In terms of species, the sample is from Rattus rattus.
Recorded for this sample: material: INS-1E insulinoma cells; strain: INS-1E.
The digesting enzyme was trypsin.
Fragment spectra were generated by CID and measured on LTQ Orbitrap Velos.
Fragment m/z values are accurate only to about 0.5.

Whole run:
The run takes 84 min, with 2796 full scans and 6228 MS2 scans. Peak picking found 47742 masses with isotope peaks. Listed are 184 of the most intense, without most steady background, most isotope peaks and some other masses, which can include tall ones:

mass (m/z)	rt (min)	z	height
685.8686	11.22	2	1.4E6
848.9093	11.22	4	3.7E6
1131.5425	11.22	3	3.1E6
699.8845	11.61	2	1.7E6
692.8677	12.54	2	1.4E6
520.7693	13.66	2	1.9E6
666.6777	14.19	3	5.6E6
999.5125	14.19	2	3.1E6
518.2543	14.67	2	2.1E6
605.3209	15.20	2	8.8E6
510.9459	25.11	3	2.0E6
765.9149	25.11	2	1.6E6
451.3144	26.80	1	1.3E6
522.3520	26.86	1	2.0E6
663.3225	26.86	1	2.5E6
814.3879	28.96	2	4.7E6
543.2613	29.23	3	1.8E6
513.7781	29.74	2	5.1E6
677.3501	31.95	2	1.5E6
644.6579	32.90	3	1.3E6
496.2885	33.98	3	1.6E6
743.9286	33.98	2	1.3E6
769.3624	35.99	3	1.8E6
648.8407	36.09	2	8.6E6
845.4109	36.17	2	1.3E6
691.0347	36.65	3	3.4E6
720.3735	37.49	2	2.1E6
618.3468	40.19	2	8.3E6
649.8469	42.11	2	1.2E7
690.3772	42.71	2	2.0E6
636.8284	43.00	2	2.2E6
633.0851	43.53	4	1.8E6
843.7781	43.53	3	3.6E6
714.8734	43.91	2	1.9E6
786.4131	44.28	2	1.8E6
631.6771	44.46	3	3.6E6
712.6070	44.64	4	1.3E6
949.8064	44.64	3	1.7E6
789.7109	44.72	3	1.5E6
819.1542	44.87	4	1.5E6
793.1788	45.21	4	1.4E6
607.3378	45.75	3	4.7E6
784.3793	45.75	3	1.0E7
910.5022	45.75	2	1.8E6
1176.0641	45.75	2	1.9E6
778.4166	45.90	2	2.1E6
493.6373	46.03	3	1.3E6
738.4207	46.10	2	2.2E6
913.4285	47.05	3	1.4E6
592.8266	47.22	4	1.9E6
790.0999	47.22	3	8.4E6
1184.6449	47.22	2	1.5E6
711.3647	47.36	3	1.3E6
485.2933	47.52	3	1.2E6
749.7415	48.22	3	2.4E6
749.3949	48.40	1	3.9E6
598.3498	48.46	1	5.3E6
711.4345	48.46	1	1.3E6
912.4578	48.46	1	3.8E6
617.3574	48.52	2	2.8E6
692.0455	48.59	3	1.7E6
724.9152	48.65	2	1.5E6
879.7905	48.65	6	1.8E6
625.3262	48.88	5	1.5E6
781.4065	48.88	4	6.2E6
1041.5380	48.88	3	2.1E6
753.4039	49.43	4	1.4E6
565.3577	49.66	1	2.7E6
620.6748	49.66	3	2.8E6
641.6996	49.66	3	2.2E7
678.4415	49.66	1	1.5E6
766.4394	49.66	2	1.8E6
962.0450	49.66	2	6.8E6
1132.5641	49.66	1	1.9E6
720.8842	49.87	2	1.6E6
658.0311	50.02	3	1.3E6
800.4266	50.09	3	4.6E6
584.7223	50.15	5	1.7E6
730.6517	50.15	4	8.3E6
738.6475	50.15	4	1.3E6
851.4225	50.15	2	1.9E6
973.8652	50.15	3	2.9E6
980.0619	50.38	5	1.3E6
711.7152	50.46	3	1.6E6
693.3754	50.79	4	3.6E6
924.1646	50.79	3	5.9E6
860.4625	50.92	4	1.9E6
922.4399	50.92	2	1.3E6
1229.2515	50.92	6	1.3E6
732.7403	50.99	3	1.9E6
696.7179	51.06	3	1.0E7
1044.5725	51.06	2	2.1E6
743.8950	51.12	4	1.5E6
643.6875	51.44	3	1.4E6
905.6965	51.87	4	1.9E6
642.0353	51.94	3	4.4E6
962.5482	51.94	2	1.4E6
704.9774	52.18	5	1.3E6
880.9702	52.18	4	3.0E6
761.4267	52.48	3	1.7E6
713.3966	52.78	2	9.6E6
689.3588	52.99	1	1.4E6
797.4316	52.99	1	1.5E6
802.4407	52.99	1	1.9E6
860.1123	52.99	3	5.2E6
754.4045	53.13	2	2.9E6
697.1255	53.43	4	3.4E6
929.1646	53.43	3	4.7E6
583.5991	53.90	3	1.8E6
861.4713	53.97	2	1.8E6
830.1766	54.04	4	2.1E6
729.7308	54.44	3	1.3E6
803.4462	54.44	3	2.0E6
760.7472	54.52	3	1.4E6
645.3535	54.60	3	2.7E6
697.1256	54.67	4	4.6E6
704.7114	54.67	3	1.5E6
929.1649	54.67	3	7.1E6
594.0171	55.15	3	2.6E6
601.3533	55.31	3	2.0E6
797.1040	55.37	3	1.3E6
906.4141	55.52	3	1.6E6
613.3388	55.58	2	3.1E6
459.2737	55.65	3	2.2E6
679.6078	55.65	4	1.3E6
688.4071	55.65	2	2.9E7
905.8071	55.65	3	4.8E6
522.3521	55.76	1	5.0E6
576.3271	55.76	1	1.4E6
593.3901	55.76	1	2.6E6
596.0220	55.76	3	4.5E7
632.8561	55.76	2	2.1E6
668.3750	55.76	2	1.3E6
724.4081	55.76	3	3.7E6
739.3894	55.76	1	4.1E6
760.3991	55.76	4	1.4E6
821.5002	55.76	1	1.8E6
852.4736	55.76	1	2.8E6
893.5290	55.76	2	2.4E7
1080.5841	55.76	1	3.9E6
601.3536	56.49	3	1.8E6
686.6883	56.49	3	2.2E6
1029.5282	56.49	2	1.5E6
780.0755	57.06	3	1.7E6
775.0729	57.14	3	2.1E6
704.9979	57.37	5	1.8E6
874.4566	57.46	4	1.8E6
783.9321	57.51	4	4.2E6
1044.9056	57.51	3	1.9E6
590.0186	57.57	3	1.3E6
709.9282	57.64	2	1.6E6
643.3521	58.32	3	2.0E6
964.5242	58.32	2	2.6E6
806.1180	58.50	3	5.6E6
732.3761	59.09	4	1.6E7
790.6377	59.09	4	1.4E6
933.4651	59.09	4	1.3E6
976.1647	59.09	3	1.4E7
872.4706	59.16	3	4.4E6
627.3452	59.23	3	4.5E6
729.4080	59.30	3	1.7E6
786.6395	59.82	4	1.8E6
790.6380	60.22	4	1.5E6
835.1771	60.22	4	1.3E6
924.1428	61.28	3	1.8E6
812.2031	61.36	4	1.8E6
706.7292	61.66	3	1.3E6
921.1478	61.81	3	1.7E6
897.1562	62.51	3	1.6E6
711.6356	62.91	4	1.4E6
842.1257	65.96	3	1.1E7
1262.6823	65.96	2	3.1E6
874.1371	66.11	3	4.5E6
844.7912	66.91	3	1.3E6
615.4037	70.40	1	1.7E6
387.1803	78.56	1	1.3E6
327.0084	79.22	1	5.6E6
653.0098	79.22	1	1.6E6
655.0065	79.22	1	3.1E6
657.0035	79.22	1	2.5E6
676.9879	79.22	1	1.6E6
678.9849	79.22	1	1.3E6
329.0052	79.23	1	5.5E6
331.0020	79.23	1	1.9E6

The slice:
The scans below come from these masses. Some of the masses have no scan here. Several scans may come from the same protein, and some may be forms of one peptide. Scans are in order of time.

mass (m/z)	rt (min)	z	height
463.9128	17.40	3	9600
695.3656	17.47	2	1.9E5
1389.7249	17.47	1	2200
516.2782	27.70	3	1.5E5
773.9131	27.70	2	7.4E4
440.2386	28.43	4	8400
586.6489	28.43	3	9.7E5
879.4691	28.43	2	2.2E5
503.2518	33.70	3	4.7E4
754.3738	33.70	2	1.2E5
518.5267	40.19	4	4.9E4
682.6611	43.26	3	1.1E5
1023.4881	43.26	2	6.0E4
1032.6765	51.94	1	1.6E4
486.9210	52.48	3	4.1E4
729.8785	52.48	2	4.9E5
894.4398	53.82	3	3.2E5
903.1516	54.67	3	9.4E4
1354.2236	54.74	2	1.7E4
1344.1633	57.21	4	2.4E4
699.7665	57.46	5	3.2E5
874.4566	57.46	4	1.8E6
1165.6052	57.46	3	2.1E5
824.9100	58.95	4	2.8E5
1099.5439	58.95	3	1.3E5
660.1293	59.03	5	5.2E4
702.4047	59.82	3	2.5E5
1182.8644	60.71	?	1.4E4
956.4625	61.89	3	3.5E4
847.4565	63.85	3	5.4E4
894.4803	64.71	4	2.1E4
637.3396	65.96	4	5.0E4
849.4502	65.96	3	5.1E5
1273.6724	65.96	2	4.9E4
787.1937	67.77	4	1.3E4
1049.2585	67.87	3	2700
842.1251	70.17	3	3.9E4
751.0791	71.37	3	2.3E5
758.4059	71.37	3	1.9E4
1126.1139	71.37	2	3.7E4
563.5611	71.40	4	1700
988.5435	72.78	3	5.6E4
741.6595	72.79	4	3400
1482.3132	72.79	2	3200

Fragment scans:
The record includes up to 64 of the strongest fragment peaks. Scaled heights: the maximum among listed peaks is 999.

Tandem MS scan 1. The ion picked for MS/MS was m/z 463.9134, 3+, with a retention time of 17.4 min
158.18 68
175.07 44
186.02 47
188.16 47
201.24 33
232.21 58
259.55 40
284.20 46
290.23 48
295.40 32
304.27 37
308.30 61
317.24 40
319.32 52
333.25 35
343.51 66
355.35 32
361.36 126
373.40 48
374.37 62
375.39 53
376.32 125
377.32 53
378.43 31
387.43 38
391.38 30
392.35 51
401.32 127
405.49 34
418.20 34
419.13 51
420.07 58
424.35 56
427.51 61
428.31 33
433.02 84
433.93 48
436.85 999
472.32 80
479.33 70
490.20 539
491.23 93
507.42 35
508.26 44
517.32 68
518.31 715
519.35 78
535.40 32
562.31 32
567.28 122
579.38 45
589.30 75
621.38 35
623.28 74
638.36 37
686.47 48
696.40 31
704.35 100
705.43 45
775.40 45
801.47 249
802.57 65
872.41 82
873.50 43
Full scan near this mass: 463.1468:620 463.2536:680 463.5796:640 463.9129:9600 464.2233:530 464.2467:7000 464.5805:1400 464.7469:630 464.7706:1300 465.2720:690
Possible identities:
* [iTRAQ8plex]-AAAPADVGEER, 0.99
Annotated peaks:
ion	m/z
y1	175.07
b1	376.32
b6++	401.32
y3	433.02
y8++	436.85
y9++ or y4-H2O	472.32
y4	490.20
y4 iso1	491.23
b3	518.31
b3 iso1	519.35
y5	589.30
b5	686.47
y6	704.35
y6 iso1	705.43
y7	775.40
b6	801.47
b6 iso1	802.57
y8	872.41
y8 iso1	873.50

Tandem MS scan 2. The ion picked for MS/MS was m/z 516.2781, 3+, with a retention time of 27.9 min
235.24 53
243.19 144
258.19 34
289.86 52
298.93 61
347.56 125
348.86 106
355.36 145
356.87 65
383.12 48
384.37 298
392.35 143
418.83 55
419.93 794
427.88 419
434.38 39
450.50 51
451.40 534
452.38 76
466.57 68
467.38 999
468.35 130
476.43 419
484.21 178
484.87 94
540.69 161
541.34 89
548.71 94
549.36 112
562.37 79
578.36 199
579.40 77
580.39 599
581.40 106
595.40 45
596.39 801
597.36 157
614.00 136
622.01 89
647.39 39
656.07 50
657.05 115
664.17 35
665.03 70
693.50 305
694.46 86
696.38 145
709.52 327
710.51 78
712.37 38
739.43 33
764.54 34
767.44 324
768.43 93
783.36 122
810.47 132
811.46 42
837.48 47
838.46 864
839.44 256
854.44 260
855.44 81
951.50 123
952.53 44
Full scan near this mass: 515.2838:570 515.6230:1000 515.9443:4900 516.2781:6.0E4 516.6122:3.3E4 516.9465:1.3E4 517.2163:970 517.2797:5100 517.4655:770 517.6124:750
Possible identities:
* [iTRAQ8plex]-M[Dioxidation]QLEEEK[iTRAQ8plex], 0.90
Annotated peaks:
ion	m/z
y3++ or b3++	355.36
y4++ or b4++	419.93
y1-NH3	434.38
y1	451.40
y1 iso1	452.38
y5++	476.43
b5++	484.21
y6++	540.69
b6++	548.71
y2-H2O	562.37
b2-H2O	578.36
y2	580.39
y2 iso1	581.40
b2	596.39
b2 iso1	597.36
y3	709.52
y3 iso1	710.51
b4 or y4	838.46
y5	951.50
y5 iso1	952.53

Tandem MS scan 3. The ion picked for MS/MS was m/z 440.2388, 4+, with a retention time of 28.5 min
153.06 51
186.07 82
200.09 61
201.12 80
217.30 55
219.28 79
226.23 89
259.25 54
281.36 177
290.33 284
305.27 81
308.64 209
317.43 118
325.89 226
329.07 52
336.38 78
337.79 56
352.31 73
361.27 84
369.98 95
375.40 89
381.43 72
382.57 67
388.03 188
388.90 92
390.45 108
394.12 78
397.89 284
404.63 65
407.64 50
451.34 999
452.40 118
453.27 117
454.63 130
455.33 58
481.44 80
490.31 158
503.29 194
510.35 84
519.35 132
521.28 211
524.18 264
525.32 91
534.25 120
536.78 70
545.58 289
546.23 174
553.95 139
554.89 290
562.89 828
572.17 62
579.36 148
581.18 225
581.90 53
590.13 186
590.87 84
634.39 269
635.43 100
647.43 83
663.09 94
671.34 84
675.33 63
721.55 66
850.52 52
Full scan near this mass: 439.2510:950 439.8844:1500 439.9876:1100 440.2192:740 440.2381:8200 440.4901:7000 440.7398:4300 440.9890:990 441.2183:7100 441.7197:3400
Possible identities:
* [iTRAQ8plex]-ESLSEEEAQK[iTRAQ8plex], 0.99
Annotated peaks:
ion	m/z
y1++	226.23
y2++	290.33
y3++	325.89
y4++	390.45
y1	451.34
y1 iso1	452.40
y5++	454.63
b6-H2O++	481.44
b6++	490.31
b2-H2O	503.29
y6++	519.35
b2	521.28
b7++	554.89
y7++	562.89
y2	579.36
b3	634.39
b3 iso1	635.43
y9++	663.09
b4	721.55
b5	850.52

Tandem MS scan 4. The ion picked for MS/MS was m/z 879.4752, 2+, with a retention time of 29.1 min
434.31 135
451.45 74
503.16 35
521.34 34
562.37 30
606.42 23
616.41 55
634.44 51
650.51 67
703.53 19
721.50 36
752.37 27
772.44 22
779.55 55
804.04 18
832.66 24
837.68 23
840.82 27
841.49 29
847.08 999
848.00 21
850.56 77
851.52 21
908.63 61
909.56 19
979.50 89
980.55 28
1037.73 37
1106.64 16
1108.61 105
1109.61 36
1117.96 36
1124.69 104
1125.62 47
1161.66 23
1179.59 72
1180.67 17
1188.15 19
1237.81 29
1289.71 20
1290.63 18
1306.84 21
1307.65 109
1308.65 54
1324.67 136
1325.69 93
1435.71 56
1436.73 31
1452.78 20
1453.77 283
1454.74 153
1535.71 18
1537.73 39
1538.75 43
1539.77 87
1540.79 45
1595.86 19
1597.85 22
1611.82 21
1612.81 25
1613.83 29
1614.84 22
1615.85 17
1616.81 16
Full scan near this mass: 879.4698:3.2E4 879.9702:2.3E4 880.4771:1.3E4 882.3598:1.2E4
The same neutral mass as scan 3, at another charge. Recurring here: that scan's b2, b3, b4, b5 and y1.
Possible identities:
* [iTRAQ8plex]-ESLSEEEAQK[iTRAQ8plex], 0.99
Annotated peaks:
ion	m/z
b1	434.31
y1	451.45
b2	521.34
y2-NH3	562.37
a3	606.42
b3-H2O	616.41
b3	634.44
y3	650.51
b4-H2O	703.53
b4	721.50
y4	779.55
b5	850.56
b5 iso1	851.52
y5	908.63
y5 iso1	909.56
b6	979.50
b6 iso1	980.55
y6	1037.73
y7-H2O	1106.64
b7	1108.61
b7 iso1	1109.61
y7	1124.69
y7 iso1	1125.62
b8-H2O	1161.66
b8	1179.59
b8 iso1	1180.67
y8	1237.81
b9-H2O	1289.71
y9-H2O	1306.84
b9	1307.65
b9 iso1	1308.65
y9	1324.67
y9 iso1	1325.69

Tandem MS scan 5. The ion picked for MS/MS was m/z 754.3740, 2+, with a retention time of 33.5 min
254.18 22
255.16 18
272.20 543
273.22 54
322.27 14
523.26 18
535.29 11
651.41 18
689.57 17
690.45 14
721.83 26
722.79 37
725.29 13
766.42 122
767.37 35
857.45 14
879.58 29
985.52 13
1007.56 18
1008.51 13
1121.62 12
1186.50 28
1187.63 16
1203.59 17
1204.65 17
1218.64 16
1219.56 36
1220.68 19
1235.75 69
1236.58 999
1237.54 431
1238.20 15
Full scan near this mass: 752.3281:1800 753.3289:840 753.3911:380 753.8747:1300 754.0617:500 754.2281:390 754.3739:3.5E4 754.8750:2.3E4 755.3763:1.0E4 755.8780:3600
Possible identities:
* [iTRAQ8plex]-W[Dioxidation]QDIQNDPR, 0.90
Annotated peaks:
ion	m/z
y2-H2O	254.18
y2	272.20
b2	651.41
b3	766.42
b3 iso1	767.37
b4	879.58
b5	1007.56
b5 iso1	1008.51
b6	1121.62
b7-H2O	1218.64
b7-NH3	1219.56
b7-NH3 iso1	1220.68
b7	1236.58
b7 iso1	1237.54

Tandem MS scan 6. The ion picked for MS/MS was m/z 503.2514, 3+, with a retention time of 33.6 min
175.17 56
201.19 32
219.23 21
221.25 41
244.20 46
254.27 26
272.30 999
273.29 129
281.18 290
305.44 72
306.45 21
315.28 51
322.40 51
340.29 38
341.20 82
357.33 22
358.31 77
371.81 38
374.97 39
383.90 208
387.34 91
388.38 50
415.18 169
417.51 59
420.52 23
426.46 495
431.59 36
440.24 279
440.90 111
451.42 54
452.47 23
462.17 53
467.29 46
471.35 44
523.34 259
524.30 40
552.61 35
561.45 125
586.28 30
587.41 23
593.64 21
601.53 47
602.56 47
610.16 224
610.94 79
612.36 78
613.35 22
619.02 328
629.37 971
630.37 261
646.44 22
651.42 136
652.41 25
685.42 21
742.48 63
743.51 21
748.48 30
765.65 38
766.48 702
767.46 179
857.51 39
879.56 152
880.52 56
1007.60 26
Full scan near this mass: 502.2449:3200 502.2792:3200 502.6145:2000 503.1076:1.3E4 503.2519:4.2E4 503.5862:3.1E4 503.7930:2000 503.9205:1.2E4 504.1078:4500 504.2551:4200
The same neutral mass as scan 5, at another charge and at about the same time. Recurring here: scan 5's b2, b3, b4, b5 and y2.
Possible identities:
* [iTRAQ8plex]-W[Dioxidation]QDIQNDPR, 0.90
Annotated peaks:
ion	m/z
y1	175.17
y2-H2O	254.27
y2	272.30
y5++	315.28
y6++	371.81
b3++	383.90
y3	387.34
b4++	440.24
b1	523.34
b1 iso1	524.30
b6++	561.45
b7-H2O++	610.16
y5-NH3	612.36
y5-NH3 iso1	613.35
b7++	619.02
y5	629.37
y5 iso1	630.37
b2	651.42
b2 iso1	652.41
y6	742.48
y6 iso1	743.51
b3-H2O	748.48
b3	766.48
b3 iso1	767.46
y7	857.51
b4	879.56
b4 iso1	880.52
b5	1007.60

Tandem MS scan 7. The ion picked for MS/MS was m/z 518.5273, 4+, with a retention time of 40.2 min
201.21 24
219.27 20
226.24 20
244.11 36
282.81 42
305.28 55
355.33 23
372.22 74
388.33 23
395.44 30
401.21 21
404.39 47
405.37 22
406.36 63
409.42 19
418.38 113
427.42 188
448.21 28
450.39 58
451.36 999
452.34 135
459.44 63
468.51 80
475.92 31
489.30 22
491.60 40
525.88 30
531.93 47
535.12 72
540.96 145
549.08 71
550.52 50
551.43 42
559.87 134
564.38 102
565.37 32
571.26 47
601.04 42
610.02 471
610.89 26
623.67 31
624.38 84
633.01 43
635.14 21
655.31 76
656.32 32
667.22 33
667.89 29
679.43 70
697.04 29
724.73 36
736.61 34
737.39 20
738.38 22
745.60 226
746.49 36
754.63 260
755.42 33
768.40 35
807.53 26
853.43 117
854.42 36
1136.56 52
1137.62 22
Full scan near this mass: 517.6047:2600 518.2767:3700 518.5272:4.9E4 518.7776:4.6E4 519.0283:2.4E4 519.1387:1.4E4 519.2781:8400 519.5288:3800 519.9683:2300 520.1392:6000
Possible identities: no peptide assigned

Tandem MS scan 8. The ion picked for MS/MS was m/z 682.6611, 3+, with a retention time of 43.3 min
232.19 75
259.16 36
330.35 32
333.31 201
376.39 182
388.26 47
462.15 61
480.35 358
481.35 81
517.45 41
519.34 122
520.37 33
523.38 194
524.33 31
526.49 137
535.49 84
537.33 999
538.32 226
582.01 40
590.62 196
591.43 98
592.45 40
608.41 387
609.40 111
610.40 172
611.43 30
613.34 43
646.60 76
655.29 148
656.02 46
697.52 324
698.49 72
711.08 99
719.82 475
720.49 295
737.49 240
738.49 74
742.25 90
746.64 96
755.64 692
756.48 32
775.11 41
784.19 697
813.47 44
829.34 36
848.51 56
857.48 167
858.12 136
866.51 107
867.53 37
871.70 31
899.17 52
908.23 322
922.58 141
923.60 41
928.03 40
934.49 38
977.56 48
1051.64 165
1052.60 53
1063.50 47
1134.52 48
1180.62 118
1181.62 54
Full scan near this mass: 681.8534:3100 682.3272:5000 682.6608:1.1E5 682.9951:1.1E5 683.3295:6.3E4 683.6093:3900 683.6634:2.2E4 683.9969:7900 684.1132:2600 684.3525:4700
Possible identities:
* [iTRAQ8plex]-AFSSPQEEEEAGFTGR, 0.99
Annotated peaks:
ion	m/z
y2	232.19
y3	333.31
b1	376.39
y4	480.35
y4 iso1	481.35
y5-H2O	519.34
b2	523.38
b2 iso1	524.33
b7++	526.49
y5	537.33
y5 iso1	538.32
b8-H2O++	582.01
y6	608.41
y6 iso1	609.40
b3	610.40
b3 iso1	611.43
b9-H2O++	646.60
b9++	655.29
b4	697.52
b4 iso1	698.49
b10-H2O++	711.08
b10++	719.82
y7	737.49
y7 iso1	738.49
b11-H2O++	746.64
b11++	755.64
b12-H2O++	775.11
b12++	784.19
b13++	857.48
y8	866.51
y8 iso1	867.53
b14-H2O++	899.17
b14++	908.23
b6	922.58
b6 iso1	923.60
y9-H2O	977.56
b7	1051.64
b7 iso1	1052.60
b8	1180.62
b8 iso1	1181.62

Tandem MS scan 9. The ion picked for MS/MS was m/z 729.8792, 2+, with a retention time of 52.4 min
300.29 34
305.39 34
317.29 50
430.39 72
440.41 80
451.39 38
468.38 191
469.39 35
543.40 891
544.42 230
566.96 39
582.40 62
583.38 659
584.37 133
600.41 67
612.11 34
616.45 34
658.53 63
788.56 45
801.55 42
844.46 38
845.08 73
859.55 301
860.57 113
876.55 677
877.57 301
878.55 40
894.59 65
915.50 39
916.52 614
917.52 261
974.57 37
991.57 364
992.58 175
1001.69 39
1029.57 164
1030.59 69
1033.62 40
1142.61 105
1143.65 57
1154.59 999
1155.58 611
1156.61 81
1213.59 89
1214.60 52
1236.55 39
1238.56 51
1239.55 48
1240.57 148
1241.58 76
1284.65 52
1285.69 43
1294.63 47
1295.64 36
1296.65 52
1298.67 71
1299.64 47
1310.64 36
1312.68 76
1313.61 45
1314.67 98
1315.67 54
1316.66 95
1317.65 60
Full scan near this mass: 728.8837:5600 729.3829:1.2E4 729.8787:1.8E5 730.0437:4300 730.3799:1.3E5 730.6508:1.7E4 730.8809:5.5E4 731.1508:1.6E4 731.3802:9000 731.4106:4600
Possible identities:
* [iTRAQ8plex]-YDW[Dioxidation]DLLAAR, 0.90
Annotated peaks:
ion	m/z
y3-NH3	300.29
y3	317.29
y4	430.39
a1	440.41
b1	468.38
b1 iso1	469.39
y5	543.40
y5 iso1	544.42
b2	583.38
b2 iso1	584.37
y6	658.53
b3	801.55
y7-NH3	859.55
y7-NH3 iso1	860.57
y7	876.55
y7 iso1	877.57
b4	916.52
b4 iso1	917.52
y8-NH3	974.57
y8	991.57
y8 iso1	992.58
b5	1029.57
b5 iso1	1030.59
b6	1142.61
b6 iso1	1143.65
b7	1213.59
b7 iso1	1214.60
b8	1284.65
b8 iso1	1285.69

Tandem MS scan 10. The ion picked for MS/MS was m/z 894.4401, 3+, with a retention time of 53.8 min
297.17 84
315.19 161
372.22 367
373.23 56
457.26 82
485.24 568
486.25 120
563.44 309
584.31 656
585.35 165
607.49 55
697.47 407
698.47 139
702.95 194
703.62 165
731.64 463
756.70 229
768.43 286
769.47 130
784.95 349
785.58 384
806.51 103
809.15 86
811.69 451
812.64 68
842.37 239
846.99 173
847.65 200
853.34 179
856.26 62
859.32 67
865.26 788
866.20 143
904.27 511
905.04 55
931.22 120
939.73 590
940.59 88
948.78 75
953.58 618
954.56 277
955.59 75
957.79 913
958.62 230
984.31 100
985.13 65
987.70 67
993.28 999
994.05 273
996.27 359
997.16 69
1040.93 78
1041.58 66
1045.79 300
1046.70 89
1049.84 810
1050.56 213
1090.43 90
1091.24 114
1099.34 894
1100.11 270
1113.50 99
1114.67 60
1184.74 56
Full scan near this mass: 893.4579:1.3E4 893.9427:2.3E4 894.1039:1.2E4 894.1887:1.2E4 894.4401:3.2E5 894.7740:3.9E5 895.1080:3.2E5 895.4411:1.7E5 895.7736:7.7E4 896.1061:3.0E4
Possible identities: unassigned

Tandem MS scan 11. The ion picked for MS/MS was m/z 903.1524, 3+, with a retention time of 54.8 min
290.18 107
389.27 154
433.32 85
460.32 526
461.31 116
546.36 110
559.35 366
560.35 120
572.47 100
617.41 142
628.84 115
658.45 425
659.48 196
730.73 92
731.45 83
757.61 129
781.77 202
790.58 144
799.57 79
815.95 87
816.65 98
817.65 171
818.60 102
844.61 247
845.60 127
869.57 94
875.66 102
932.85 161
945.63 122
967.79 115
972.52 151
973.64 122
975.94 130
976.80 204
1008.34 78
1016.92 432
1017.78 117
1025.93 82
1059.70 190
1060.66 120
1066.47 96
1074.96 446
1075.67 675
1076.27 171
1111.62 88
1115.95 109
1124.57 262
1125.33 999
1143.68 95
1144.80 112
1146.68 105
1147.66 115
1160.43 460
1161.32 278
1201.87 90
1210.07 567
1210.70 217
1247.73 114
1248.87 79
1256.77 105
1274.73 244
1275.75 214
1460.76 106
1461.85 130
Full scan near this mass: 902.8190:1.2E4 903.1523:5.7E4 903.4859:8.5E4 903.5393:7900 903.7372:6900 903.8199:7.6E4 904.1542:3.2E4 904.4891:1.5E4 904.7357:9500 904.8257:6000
Possible identities:
* [iTRAQ8plex]-QIASIQESIGETSSQSVVVAVDR, 0.99
Annotated peaks:
ion	m/z
y2	290.18
y3	389.27
b1	433.32
y4	460.32
y4 iso1	461.31
b2	546.36
y5	559.35
y5 iso1	560.35
b3	617.41
y6	658.45
y6 iso1	659.48
y7	757.61
b12++	781.77
b5-H2O	799.57
b13-H2O++	815.95
b5 or y16++	817.65
y8	844.61
y8 iso1	845.60
b15++	932.85
b6	945.63
y9	972.52
b16++	975.94
b17-H2O++	1016.92
b17++	1025.93
y10	1059.70
y10 iso1	1060.66
b18++ or b7	1074.96
b19++	1124.57
b8-H2O	1143.68
y11	1146.68
b20++	1160.43
b21++	1210.07
y12	1247.73
y12 iso1	1248.87
b9-H2O	1256.77
b9	1274.73
b9 iso1	1275.75
b11	1460.76

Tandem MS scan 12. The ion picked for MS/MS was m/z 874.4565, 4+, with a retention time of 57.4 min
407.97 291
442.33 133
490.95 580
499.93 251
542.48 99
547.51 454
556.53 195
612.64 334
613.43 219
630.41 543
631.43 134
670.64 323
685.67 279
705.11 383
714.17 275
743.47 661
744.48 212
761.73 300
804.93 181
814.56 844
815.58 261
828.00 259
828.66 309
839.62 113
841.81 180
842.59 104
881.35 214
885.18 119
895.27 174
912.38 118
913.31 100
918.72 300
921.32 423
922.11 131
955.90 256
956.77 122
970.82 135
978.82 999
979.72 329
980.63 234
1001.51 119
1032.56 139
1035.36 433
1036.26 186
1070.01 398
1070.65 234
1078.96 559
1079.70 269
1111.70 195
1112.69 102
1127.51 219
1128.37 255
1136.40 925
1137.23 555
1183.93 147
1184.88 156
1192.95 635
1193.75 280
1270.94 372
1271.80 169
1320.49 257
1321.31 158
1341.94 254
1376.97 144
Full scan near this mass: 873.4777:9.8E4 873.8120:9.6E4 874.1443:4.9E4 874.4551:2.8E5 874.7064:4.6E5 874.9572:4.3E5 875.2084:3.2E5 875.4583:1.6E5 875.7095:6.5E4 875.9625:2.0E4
Possible identities:
* [iTRAQ8plex]-HAVSDPSILDSLDLNEDEREVLINNINR, 0.99
Annotated peaks:
ion	m/z
b5++	407.97
b1	442.33
b7++	499.93
b8++	556.53
y5	630.41
y5 iso1	631.43
b10++	670.64
y11++	685.67
b11++	714.17
y6	743.47
y6 iso1	744.48
b5	814.56
b5 iso1	815.58
b13++	828.00
y7-NH3	839.62
y15++	921.32
y16++	978.82
y17++	1035.36
y18++	1078.96
b8	1111.70
b8 iso1	1112.69
b18++	1128.37
y19++	1136.40
y20++	1192.95
b20++	1270.94
b21++	1320.49
b22++	1376.97

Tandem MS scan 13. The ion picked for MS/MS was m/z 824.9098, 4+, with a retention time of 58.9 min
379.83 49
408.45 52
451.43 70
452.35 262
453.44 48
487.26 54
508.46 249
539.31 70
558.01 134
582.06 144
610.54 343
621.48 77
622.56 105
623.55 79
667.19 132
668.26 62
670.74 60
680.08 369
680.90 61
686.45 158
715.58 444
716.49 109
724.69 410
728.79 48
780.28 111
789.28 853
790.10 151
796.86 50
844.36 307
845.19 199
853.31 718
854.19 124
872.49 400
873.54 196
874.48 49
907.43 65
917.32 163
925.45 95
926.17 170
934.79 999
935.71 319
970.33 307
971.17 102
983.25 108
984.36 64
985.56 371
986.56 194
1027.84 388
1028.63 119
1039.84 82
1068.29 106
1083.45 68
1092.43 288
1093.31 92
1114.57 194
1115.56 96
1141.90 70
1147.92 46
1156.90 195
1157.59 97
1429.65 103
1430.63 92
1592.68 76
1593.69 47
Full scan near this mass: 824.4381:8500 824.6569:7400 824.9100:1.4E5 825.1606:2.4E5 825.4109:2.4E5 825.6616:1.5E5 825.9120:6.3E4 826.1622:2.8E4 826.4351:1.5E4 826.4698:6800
Possible identities:
* [iTRAQ8plex]-M[Oxidation]SFGEIEEDAYQEDLGFSLGHLGK[iTRAQ8plex], 0.99
Annotated peaks:
ion	m/z
y4++	379.83
y5++	408.45
y1	451.43
b1	452.35
b1 iso1	453.44
y2	508.46
b2	539.31
b7++	558.01
y8++	582.06
y9++	610.54
y3	621.48
b8++	622.56
y10++	667.19
b3	686.45
b10++	715.58
y11++	724.69
y17+++	728.79
y12++	789.28
y13++	853.31
b5	872.49
b5 iso1	873.54
b13++	925.45
y14++	934.79
y15++	970.33
b14++	983.25
b6	985.56
b6 iso1	986.56
y16++	1027.84
b15++	1039.84
b16++	1068.29
y17++	1092.43
b7	1114.57
b7 iso1	1115.56
y18++	1156.90
b10	1429.65
b10 iso1	1430.63
b11	1592.68
b11 iso1	1593.69

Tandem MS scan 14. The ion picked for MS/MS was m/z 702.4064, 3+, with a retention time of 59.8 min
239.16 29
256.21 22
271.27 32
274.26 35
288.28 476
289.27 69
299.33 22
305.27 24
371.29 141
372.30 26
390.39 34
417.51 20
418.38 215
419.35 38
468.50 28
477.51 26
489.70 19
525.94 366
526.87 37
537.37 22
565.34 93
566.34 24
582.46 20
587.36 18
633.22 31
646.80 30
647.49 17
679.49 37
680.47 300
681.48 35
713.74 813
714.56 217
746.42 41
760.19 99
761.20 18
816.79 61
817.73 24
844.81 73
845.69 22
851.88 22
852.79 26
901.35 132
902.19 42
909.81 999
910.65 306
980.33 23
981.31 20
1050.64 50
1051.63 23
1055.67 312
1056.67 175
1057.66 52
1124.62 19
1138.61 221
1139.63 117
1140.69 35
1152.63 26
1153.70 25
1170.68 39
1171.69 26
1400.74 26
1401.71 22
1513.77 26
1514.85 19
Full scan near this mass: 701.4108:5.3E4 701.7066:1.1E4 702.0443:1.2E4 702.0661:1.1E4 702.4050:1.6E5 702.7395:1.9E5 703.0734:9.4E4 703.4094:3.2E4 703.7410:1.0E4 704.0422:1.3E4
Possible identities:
* [iTRAQ8plex]-IFDVRN[Deamidated]GGQILIADLR, 0.99
Annotated peaks:
ion	m/z
y2-NH3	271.27
y2	288.28
a1	390.39
b1	418.38
b1 iso1	419.35
b5++	468.50
b6++	525.94
a2	537.37
b2	565.34
b2 iso1	566.34
y5	587.36
b9++	646.80
b3	680.47
b3 iso1	681.48
y13++	713.74
b11++	760.19
b14-NH3++	901.35
b14++	909.81
b6	1050.64
b6 iso1	1051.63
y10	1055.67
y10 iso1	1056.67
y11	1170.68
y11 iso1	1171.69

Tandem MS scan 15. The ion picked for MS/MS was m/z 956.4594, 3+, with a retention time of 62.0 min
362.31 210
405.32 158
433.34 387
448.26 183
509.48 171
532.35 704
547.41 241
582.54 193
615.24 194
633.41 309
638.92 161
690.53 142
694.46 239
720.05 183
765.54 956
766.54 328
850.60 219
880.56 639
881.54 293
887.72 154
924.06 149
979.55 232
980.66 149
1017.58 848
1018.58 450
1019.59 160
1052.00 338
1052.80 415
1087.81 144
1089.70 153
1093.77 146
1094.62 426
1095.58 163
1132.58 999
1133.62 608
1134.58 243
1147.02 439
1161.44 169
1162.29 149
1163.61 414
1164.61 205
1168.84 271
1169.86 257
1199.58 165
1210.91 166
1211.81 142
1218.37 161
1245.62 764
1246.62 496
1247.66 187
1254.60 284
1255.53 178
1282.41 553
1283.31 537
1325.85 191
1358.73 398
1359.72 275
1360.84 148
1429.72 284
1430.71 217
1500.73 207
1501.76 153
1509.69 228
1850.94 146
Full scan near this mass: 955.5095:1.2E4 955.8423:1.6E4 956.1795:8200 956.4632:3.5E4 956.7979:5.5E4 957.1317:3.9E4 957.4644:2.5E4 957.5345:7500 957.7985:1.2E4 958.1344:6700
Possible identities:
* [iTRAQ8plex]-GAVTGC[Carbamidomethyl]EDC[Carbamidomethyl]LAALLDHDAFVLC[Carbamidomethyl]R, 0.99
Annotated peaks:
ion	m/z
b1	362.31
a2	405.32
b2	433.34
y3	448.26
y8++	509.48
b3	532.35
y4	547.41
b4	633.41
b5	690.53
y5	694.46
b11++	720.05
y6	765.54
y6 iso1	766.54
b6	850.60
y7	880.56
y7 iso1	881.54
y15++	887.72
b7	979.55
b7 iso1	980.66
y8	1017.58
y8 iso1	1018.58
b17++	1052.00
b18++	1087.81
y18++	1089.70
b8	1094.62
b8 iso1	1095.58
y9	1132.58
y9 iso1	1133.62
b19++	1161.44
y20++	1168.84
b20++	1210.91
y21++	1218.37
y10	1245.62
y10 iso1	1246.62
b9	1254.60
b9 iso1	1255.53
y11	1358.73
y11 iso1	1359.72
y12	1429.72
y12 iso1	1430.71
y13	1500.73
y13 iso1	1501.76
b12	1509.69
b15	1850.94

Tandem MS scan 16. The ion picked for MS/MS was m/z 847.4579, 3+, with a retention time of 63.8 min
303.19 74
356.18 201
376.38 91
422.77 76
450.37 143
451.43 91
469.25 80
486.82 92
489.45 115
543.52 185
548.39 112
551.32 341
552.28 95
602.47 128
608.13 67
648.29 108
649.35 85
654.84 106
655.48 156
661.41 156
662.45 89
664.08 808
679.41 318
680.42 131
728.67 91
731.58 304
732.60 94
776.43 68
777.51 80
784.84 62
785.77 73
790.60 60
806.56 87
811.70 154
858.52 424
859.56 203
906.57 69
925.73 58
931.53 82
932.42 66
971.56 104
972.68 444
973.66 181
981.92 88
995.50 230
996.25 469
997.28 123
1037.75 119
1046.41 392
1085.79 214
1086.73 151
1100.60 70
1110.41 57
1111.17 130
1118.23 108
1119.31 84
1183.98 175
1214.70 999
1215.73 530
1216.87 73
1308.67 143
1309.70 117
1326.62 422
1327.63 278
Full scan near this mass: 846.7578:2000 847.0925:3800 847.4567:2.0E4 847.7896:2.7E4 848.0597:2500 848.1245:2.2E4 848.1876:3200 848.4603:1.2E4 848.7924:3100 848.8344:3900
Possible identities: unknown

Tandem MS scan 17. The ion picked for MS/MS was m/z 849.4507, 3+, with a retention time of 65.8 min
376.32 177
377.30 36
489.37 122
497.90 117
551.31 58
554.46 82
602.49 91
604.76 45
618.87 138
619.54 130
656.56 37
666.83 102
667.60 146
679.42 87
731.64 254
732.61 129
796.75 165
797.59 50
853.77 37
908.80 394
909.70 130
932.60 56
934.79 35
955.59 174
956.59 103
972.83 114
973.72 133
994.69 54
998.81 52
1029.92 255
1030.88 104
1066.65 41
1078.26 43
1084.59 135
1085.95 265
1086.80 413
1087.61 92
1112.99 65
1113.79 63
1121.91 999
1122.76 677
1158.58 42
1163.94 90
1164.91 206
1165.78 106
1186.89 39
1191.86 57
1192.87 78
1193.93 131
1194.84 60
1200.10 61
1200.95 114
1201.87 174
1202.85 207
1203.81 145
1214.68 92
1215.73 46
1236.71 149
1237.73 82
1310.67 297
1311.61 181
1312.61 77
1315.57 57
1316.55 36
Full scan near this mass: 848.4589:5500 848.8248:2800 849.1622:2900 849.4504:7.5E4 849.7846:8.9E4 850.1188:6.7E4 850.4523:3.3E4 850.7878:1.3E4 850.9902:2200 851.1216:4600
Possible identities: no reliable match

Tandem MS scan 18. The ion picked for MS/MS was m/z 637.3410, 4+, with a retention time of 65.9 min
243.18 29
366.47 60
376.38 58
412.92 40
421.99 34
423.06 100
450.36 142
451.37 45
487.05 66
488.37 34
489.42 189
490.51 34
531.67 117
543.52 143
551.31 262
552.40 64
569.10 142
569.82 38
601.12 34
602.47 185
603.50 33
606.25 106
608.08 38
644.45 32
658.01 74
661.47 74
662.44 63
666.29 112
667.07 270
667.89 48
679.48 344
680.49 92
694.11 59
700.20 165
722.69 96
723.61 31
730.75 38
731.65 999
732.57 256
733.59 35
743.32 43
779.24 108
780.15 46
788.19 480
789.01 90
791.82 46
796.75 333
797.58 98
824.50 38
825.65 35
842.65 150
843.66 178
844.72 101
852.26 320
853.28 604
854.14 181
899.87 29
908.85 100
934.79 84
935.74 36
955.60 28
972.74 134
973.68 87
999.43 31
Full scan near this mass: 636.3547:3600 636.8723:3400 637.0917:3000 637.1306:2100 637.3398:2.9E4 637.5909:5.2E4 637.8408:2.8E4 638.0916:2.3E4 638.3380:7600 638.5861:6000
Possible identities:
* [iTRAQ8plex]-ALLELQLEPEELYQTFQR + a sodium ion in place of a proton (+21.982 Da) (site open), 0.90
Annotated peaks:
ion	m/z
b1	376.38
y6++	421.99
b5++	423.06
y3	450.36
y3 iso1	451.37
b2	489.42
b2 iso1	490.51
y4	551.31
y4 iso1	552.40
b3	602.47
b3 iso1	603.50
y5-H2O	661.47
y5	679.48
y5 iso1	680.49
y11++ or b4	731.65
y12++	788.19
b11++	796.75
y6-H2O	824.50
y6	842.65
y13++	852.26
b12++	853.28
y14++	908.85
b13++	934.79
b6	972.74
b6 iso1	973.68

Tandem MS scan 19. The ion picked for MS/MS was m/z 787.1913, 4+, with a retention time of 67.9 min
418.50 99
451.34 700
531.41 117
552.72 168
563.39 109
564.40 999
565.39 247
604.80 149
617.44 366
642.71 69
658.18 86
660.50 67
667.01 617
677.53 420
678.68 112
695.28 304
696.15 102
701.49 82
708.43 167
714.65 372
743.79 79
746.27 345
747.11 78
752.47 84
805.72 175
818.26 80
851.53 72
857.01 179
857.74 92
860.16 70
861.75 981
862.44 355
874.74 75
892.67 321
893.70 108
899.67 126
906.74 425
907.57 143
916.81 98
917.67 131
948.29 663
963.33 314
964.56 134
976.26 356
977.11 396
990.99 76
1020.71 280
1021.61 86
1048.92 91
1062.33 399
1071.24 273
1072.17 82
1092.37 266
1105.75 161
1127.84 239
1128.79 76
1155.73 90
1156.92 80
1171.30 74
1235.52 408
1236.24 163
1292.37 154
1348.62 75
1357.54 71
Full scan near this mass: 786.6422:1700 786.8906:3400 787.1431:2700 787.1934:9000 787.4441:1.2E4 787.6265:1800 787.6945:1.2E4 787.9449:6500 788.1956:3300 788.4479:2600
Possible identities:
* [iTRAQ8plex]-ATGRDEGLEVGPPEVLDTLSQLLK[iTRAQ8plex], 0.99
Annotated peaks:
ion	m/z
y1	451.34
y2	564.40
y2 iso1	565.39
b9++	617.44
y3-NH3	660.50
b10++	667.01
y3	677.53
y3 iso1	678.68
b11++	695.28
y4	805.72
b14++	857.01
y5-H2O	874.74
y5	892.67
y5 iso1	893.70
b15++	906.74
b16++	963.33
b17++	1020.71
b18-H2O++	1062.33
b18++	1071.24
b19++	1127.84
b21++	1235.52
b23++	1348.62

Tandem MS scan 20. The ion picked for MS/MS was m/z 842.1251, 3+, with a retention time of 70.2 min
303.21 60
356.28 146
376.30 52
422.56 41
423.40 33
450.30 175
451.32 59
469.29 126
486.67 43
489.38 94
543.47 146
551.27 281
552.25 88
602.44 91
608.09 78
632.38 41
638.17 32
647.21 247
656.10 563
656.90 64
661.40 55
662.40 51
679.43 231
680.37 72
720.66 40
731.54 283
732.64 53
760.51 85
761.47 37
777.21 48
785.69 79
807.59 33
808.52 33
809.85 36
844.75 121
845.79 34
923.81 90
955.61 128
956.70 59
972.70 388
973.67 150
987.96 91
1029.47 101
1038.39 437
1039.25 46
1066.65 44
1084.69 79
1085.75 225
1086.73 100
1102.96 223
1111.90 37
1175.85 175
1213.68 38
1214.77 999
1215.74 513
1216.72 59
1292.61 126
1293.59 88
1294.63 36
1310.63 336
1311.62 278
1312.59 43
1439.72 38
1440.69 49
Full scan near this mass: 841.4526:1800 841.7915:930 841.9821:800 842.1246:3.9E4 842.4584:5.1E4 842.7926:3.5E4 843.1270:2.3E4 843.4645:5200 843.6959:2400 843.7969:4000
Against scan 18, this peptide measures about 21.98 Da lighter. Recurring here: scan 18's b1, b2, b3, b6, y3, y4 and y5. Moved by the same mass, divided by the ion's charge: that scan's b11++ to 785.69, b13++ to 923.81.
Possible identities:
* [iTRAQ8plex]-ALLELQLEPEELYQTFQR, 0.99
Annotated peaks:
ion	m/z
y2	303.21
b1	376.30
y3	450.30
y3 iso1	451.32
b2	489.38
y4	551.27
y4 iso1	552.25
b3	602.44
y10++	656.10
y5-H2O	661.40
y5	679.43
y5 iso1	680.37
y11++	720.66
b4	731.54
b4 iso1	732.64
b11++	785.69
b5	844.75
b5 iso1	845.79
b13++	923.81
y7 or b6-NH3	955.61
b6	972.70
b6 iso1	973.67
b14++	987.96
b15++	1038.39
y8	1084.69
b7	1085.75
b7 iso1	1086.73
b16++	1111.90
b17++	1175.85
y9	1213.68
b8	1214.77
b8 iso1	1215.74
y10	1310.63
y10 iso1	1311.62
y11	1439.72

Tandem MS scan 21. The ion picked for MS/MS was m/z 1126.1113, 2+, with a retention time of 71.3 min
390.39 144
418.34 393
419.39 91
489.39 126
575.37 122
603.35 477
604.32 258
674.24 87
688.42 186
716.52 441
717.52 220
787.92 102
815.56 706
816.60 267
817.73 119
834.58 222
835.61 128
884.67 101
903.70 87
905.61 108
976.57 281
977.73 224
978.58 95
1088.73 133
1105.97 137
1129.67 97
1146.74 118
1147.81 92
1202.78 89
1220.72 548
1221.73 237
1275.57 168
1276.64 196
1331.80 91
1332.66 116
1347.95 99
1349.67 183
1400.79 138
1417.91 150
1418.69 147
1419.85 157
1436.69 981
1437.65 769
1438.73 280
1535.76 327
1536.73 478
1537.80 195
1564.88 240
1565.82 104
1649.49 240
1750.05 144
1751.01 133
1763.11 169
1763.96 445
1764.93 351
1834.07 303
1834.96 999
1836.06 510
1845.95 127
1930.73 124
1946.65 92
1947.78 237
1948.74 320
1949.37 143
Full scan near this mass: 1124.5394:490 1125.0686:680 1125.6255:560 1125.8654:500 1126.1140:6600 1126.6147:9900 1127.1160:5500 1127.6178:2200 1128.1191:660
Possible identities:
* [iTRAQ8plex]-IANLVSEDEAAFLASLQR, 0.99
Annotated peaks:
ion	m/z
a1	390.39
b1	418.34
b1 iso1	419.39
b2	489.39
a3	575.37
b3	603.35
a4	688.42
b4	716.52
b4 iso1	717.52
b5	815.56
b5 iso1	816.60
y7	834.58
y7 iso1	835.61
b6-H2O	884.67
y8	905.61
y9	976.57
y9 iso1	977.73
b8-NH3	1129.67
b8	1146.74
b8 iso1	1147.81
y11	1220.72
y11 iso1	1221.73
b9	1275.57
y12-H2O	1331.80
y12-NH3	1332.66
y12	1349.67
b11-NH3	1400.79
b11	1417.91
y13	1436.69
y13 iso1	1437.65
y14	1535.76
b12	1564.88
b12 iso1	1565.82
y16	1763.11
y17	1834.07

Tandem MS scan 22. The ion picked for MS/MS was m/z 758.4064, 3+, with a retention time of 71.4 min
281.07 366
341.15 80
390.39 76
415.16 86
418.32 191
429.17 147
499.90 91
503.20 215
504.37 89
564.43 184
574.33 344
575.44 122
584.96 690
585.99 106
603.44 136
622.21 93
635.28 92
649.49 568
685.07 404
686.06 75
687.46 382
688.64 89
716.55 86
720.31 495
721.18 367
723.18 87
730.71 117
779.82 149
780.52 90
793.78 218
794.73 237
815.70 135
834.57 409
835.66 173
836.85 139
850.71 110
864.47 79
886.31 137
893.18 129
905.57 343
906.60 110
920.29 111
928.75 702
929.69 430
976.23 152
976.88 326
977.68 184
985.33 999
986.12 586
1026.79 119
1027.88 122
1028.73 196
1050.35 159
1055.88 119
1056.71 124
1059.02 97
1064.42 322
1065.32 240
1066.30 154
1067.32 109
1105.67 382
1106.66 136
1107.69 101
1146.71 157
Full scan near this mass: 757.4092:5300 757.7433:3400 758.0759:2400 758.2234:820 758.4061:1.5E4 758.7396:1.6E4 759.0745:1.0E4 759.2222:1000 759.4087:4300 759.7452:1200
Possible identities: no confident match

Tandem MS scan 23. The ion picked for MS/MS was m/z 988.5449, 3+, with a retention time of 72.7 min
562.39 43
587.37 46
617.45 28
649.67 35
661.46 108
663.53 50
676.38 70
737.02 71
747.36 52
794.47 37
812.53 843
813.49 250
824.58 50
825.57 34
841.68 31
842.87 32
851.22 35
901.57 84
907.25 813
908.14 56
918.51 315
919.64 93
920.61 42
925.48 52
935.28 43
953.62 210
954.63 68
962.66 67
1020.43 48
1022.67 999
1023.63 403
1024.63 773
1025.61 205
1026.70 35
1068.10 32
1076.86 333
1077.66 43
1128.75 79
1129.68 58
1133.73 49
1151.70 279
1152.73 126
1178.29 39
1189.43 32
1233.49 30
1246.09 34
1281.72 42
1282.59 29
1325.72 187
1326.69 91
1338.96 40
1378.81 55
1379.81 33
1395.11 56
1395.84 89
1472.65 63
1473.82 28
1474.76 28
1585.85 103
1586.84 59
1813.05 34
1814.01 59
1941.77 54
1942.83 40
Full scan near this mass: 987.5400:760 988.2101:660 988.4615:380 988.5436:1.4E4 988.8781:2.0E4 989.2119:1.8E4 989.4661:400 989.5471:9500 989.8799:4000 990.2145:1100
Possible identities:
* [iTRAQ8plex]-VASVYEAPGFFLNLEPIPGALDALR, 0.99
Annotated peaks:
ion	m/z
b3	562.39
y5	587.37
b4	661.46
y8-H2O	794.47
y8	812.53
y8 iso1	813.49
b5	824.58
b5 iso1	825.57
b13-H2O++	841.68
b14++	907.25
b6	953.62
b6 iso1	954.63
y10	1022.67
y10 iso1	1023.63
b7	1024.63
b7 iso1	1025.61
b17++	1076.86
y11-H2O	1133.73
y11	1151.70
y11 iso1	1152.73
b20++	1189.43
b10	1325.72
b10 iso1	1326.69
b23++	1338.96
y13	1378.81
y13 iso1	1379.81
b12	1585.85
b12 iso1	1586.84
b14	1813.05

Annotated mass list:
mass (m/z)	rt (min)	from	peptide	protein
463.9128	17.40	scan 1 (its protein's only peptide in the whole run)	[iTRAQ8plex]-AAAPADVGEER	Mepce (rests on one peptide)
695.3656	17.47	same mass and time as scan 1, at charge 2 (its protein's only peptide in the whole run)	[iTRAQ8plex]-AAAPADVGEER	Mepce (rests on one peptide)
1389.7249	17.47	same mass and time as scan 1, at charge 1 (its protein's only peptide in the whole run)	[iTRAQ8plex]-AAAPADVGEER	Mepce (rests on one peptide)
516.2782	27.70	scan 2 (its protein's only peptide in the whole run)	[iTRAQ8plex]-M[Dioxidation]QLEEEK[iTRAQ8plex]	Mrtfb (rests on one peptide)
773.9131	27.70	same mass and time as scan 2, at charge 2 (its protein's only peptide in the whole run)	[iTRAQ8plex]-M[Dioxidation]QLEEEK[iTRAQ8plex]	Mrtfb (rests on one peptide)
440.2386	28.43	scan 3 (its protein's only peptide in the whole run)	[iTRAQ8plex]-ESLSEEEAQK[iTRAQ8plex]	Srrt (rests on one peptide)
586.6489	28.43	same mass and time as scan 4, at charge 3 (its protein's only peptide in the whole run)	[iTRAQ8plex]-ESLSEEEAQK[iTRAQ8plex]	Srrt (rests on one peptide)
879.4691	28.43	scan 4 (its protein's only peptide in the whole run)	[iTRAQ8plex]-ESLSEEEAQK[iTRAQ8plex]	Srrt (rests on one peptide)
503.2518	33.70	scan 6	[iTRAQ8plex]-W[Dioxidation]QDIQNDPR	Chd4
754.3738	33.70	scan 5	[iTRAQ8plex]-W[Dioxidation]QDIQNDPR	Chd4
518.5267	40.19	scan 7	no label	-
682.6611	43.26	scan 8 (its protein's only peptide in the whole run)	[iTRAQ8plex]-AFSSPQEEEEAGFTGR	Eloa (rests on one peptide)
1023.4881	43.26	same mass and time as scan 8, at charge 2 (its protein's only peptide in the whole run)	[iTRAQ8plex]-AFSSPQEEEEAGFTGR	Eloa (rests on one peptide)
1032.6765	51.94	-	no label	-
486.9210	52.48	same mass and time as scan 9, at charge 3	[iTRAQ8plex]-YDW[Dioxidation]DLLAAR	Eftud2
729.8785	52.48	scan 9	[iTRAQ8plex]-YDW[Dioxidation]DLLAAR	Eftud2
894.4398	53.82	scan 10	no label	-
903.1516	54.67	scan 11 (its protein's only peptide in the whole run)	[iTRAQ8plex]-QIASIQESIGETSSQSVVVAVDR	Arfgef1 (rests on one peptide)
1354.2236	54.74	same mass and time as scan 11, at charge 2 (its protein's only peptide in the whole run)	[iTRAQ8plex]-QIASIQESIGETSSQSVVVAVDR	Arfgef1 (rests on one peptide)
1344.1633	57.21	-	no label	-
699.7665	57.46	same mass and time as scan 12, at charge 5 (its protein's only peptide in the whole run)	[iTRAQ8plex]-HAVSDPSILDSLDLNEDEREVLINNINR	Eif2s1 (rests on one peptide)
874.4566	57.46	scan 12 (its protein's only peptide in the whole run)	[iTRAQ8plex]-HAVSDPSILDSLDLNEDEREVLINNINR	Eif2s1 (rests on one peptide)
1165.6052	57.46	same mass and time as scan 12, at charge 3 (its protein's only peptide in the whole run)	[iTRAQ8plex]-HAVSDPSILDSLDLNEDEREVLINNINR	Eif2s1 (rests on one peptide)
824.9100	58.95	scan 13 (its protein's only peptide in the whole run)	[iTRAQ8plex]-M[Oxidation]SFGEIEEDAYQEDLGFSLGHLGK[iTRAQ8plex]	Prpf31 (rests on one peptide)
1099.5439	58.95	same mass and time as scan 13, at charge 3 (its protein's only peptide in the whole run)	[iTRAQ8plex]-M[Oxidation]SFGEIEEDAYQEDLGFSLGHLGK[iTRAQ8plex]	Prpf31 (rests on one peptide)
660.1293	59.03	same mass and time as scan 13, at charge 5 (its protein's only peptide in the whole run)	[iTRAQ8plex]-M[Oxidation]SFGEIEEDAYQEDLGFSLGHLGK[iTRAQ8plex]	Prpf31 (rests on one peptide)
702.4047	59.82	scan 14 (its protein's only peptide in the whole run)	[iTRAQ8plex]-IFDVRN[Deamidated]GGQILIADLR	Sec13 (rests on one peptide)
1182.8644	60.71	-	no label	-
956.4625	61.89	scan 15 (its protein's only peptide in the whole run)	[iTRAQ8plex]-GAVTGC[Carbamidomethyl]EDC[Carbamidomethyl]LAALLDHDAFVLC[Carbamidomethyl]R	Ankrd52 (rests on one peptide)
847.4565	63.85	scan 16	no label	-
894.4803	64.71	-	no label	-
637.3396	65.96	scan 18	[iTRAQ8plex]-ALLELQLEPEELYQTFQR, carrying a sodium ion in place of a proton (+21.982 Da) at an undetermined site	Eef2
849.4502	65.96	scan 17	no label	-
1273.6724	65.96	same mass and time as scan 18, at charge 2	[iTRAQ8plex]-ALLELQLEPEELYQTFQR, carrying a sodium ion in place of a proton (+21.982 Da) at an undetermined site	Eef2
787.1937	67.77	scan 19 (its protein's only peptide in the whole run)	[iTRAQ8plex]-ATGRDEGLEVGPPEVLDTLSQLLK[iTRAQ8plex]	Myo9b (rests on one peptide)
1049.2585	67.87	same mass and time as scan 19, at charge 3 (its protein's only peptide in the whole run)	[iTRAQ8plex]-ATGRDEGLEVGPPEVLDTLSQLLK[iTRAQ8plex]	Myo9b (rests on one peptide)
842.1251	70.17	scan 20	[iTRAQ8plex]-ALLELQLEPEELYQTFQR	Eef2
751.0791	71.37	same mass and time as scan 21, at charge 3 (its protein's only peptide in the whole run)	[iTRAQ8plex]-IANLVSEDEAAFLASLQR	Aars2 (rests on one peptide)
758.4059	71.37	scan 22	no label	-
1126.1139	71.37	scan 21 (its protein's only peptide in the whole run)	[iTRAQ8plex]-IANLVSEDEAAFLASLQR	Aars2 (rests on one peptide)
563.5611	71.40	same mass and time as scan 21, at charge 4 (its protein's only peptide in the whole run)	[iTRAQ8plex]-IANLVSEDEAAFLASLQR	Aars2 (rests on one peptide)
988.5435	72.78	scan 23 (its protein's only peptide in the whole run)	[iTRAQ8plex]-VASVYEAPGFFLNLEPIPGALDALR	Nt5c (rests on one peptide)
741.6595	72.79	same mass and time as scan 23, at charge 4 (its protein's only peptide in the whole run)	[iTRAQ8plex]-VASVYEAPGFFLNLEPIPGALDALR	Nt5c (rests on one peptide)
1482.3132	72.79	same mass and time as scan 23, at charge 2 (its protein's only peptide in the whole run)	[iTRAQ8plex]-VASVYEAPGFFLNLEPIPGALDALR	Nt5c (rests on one peptide)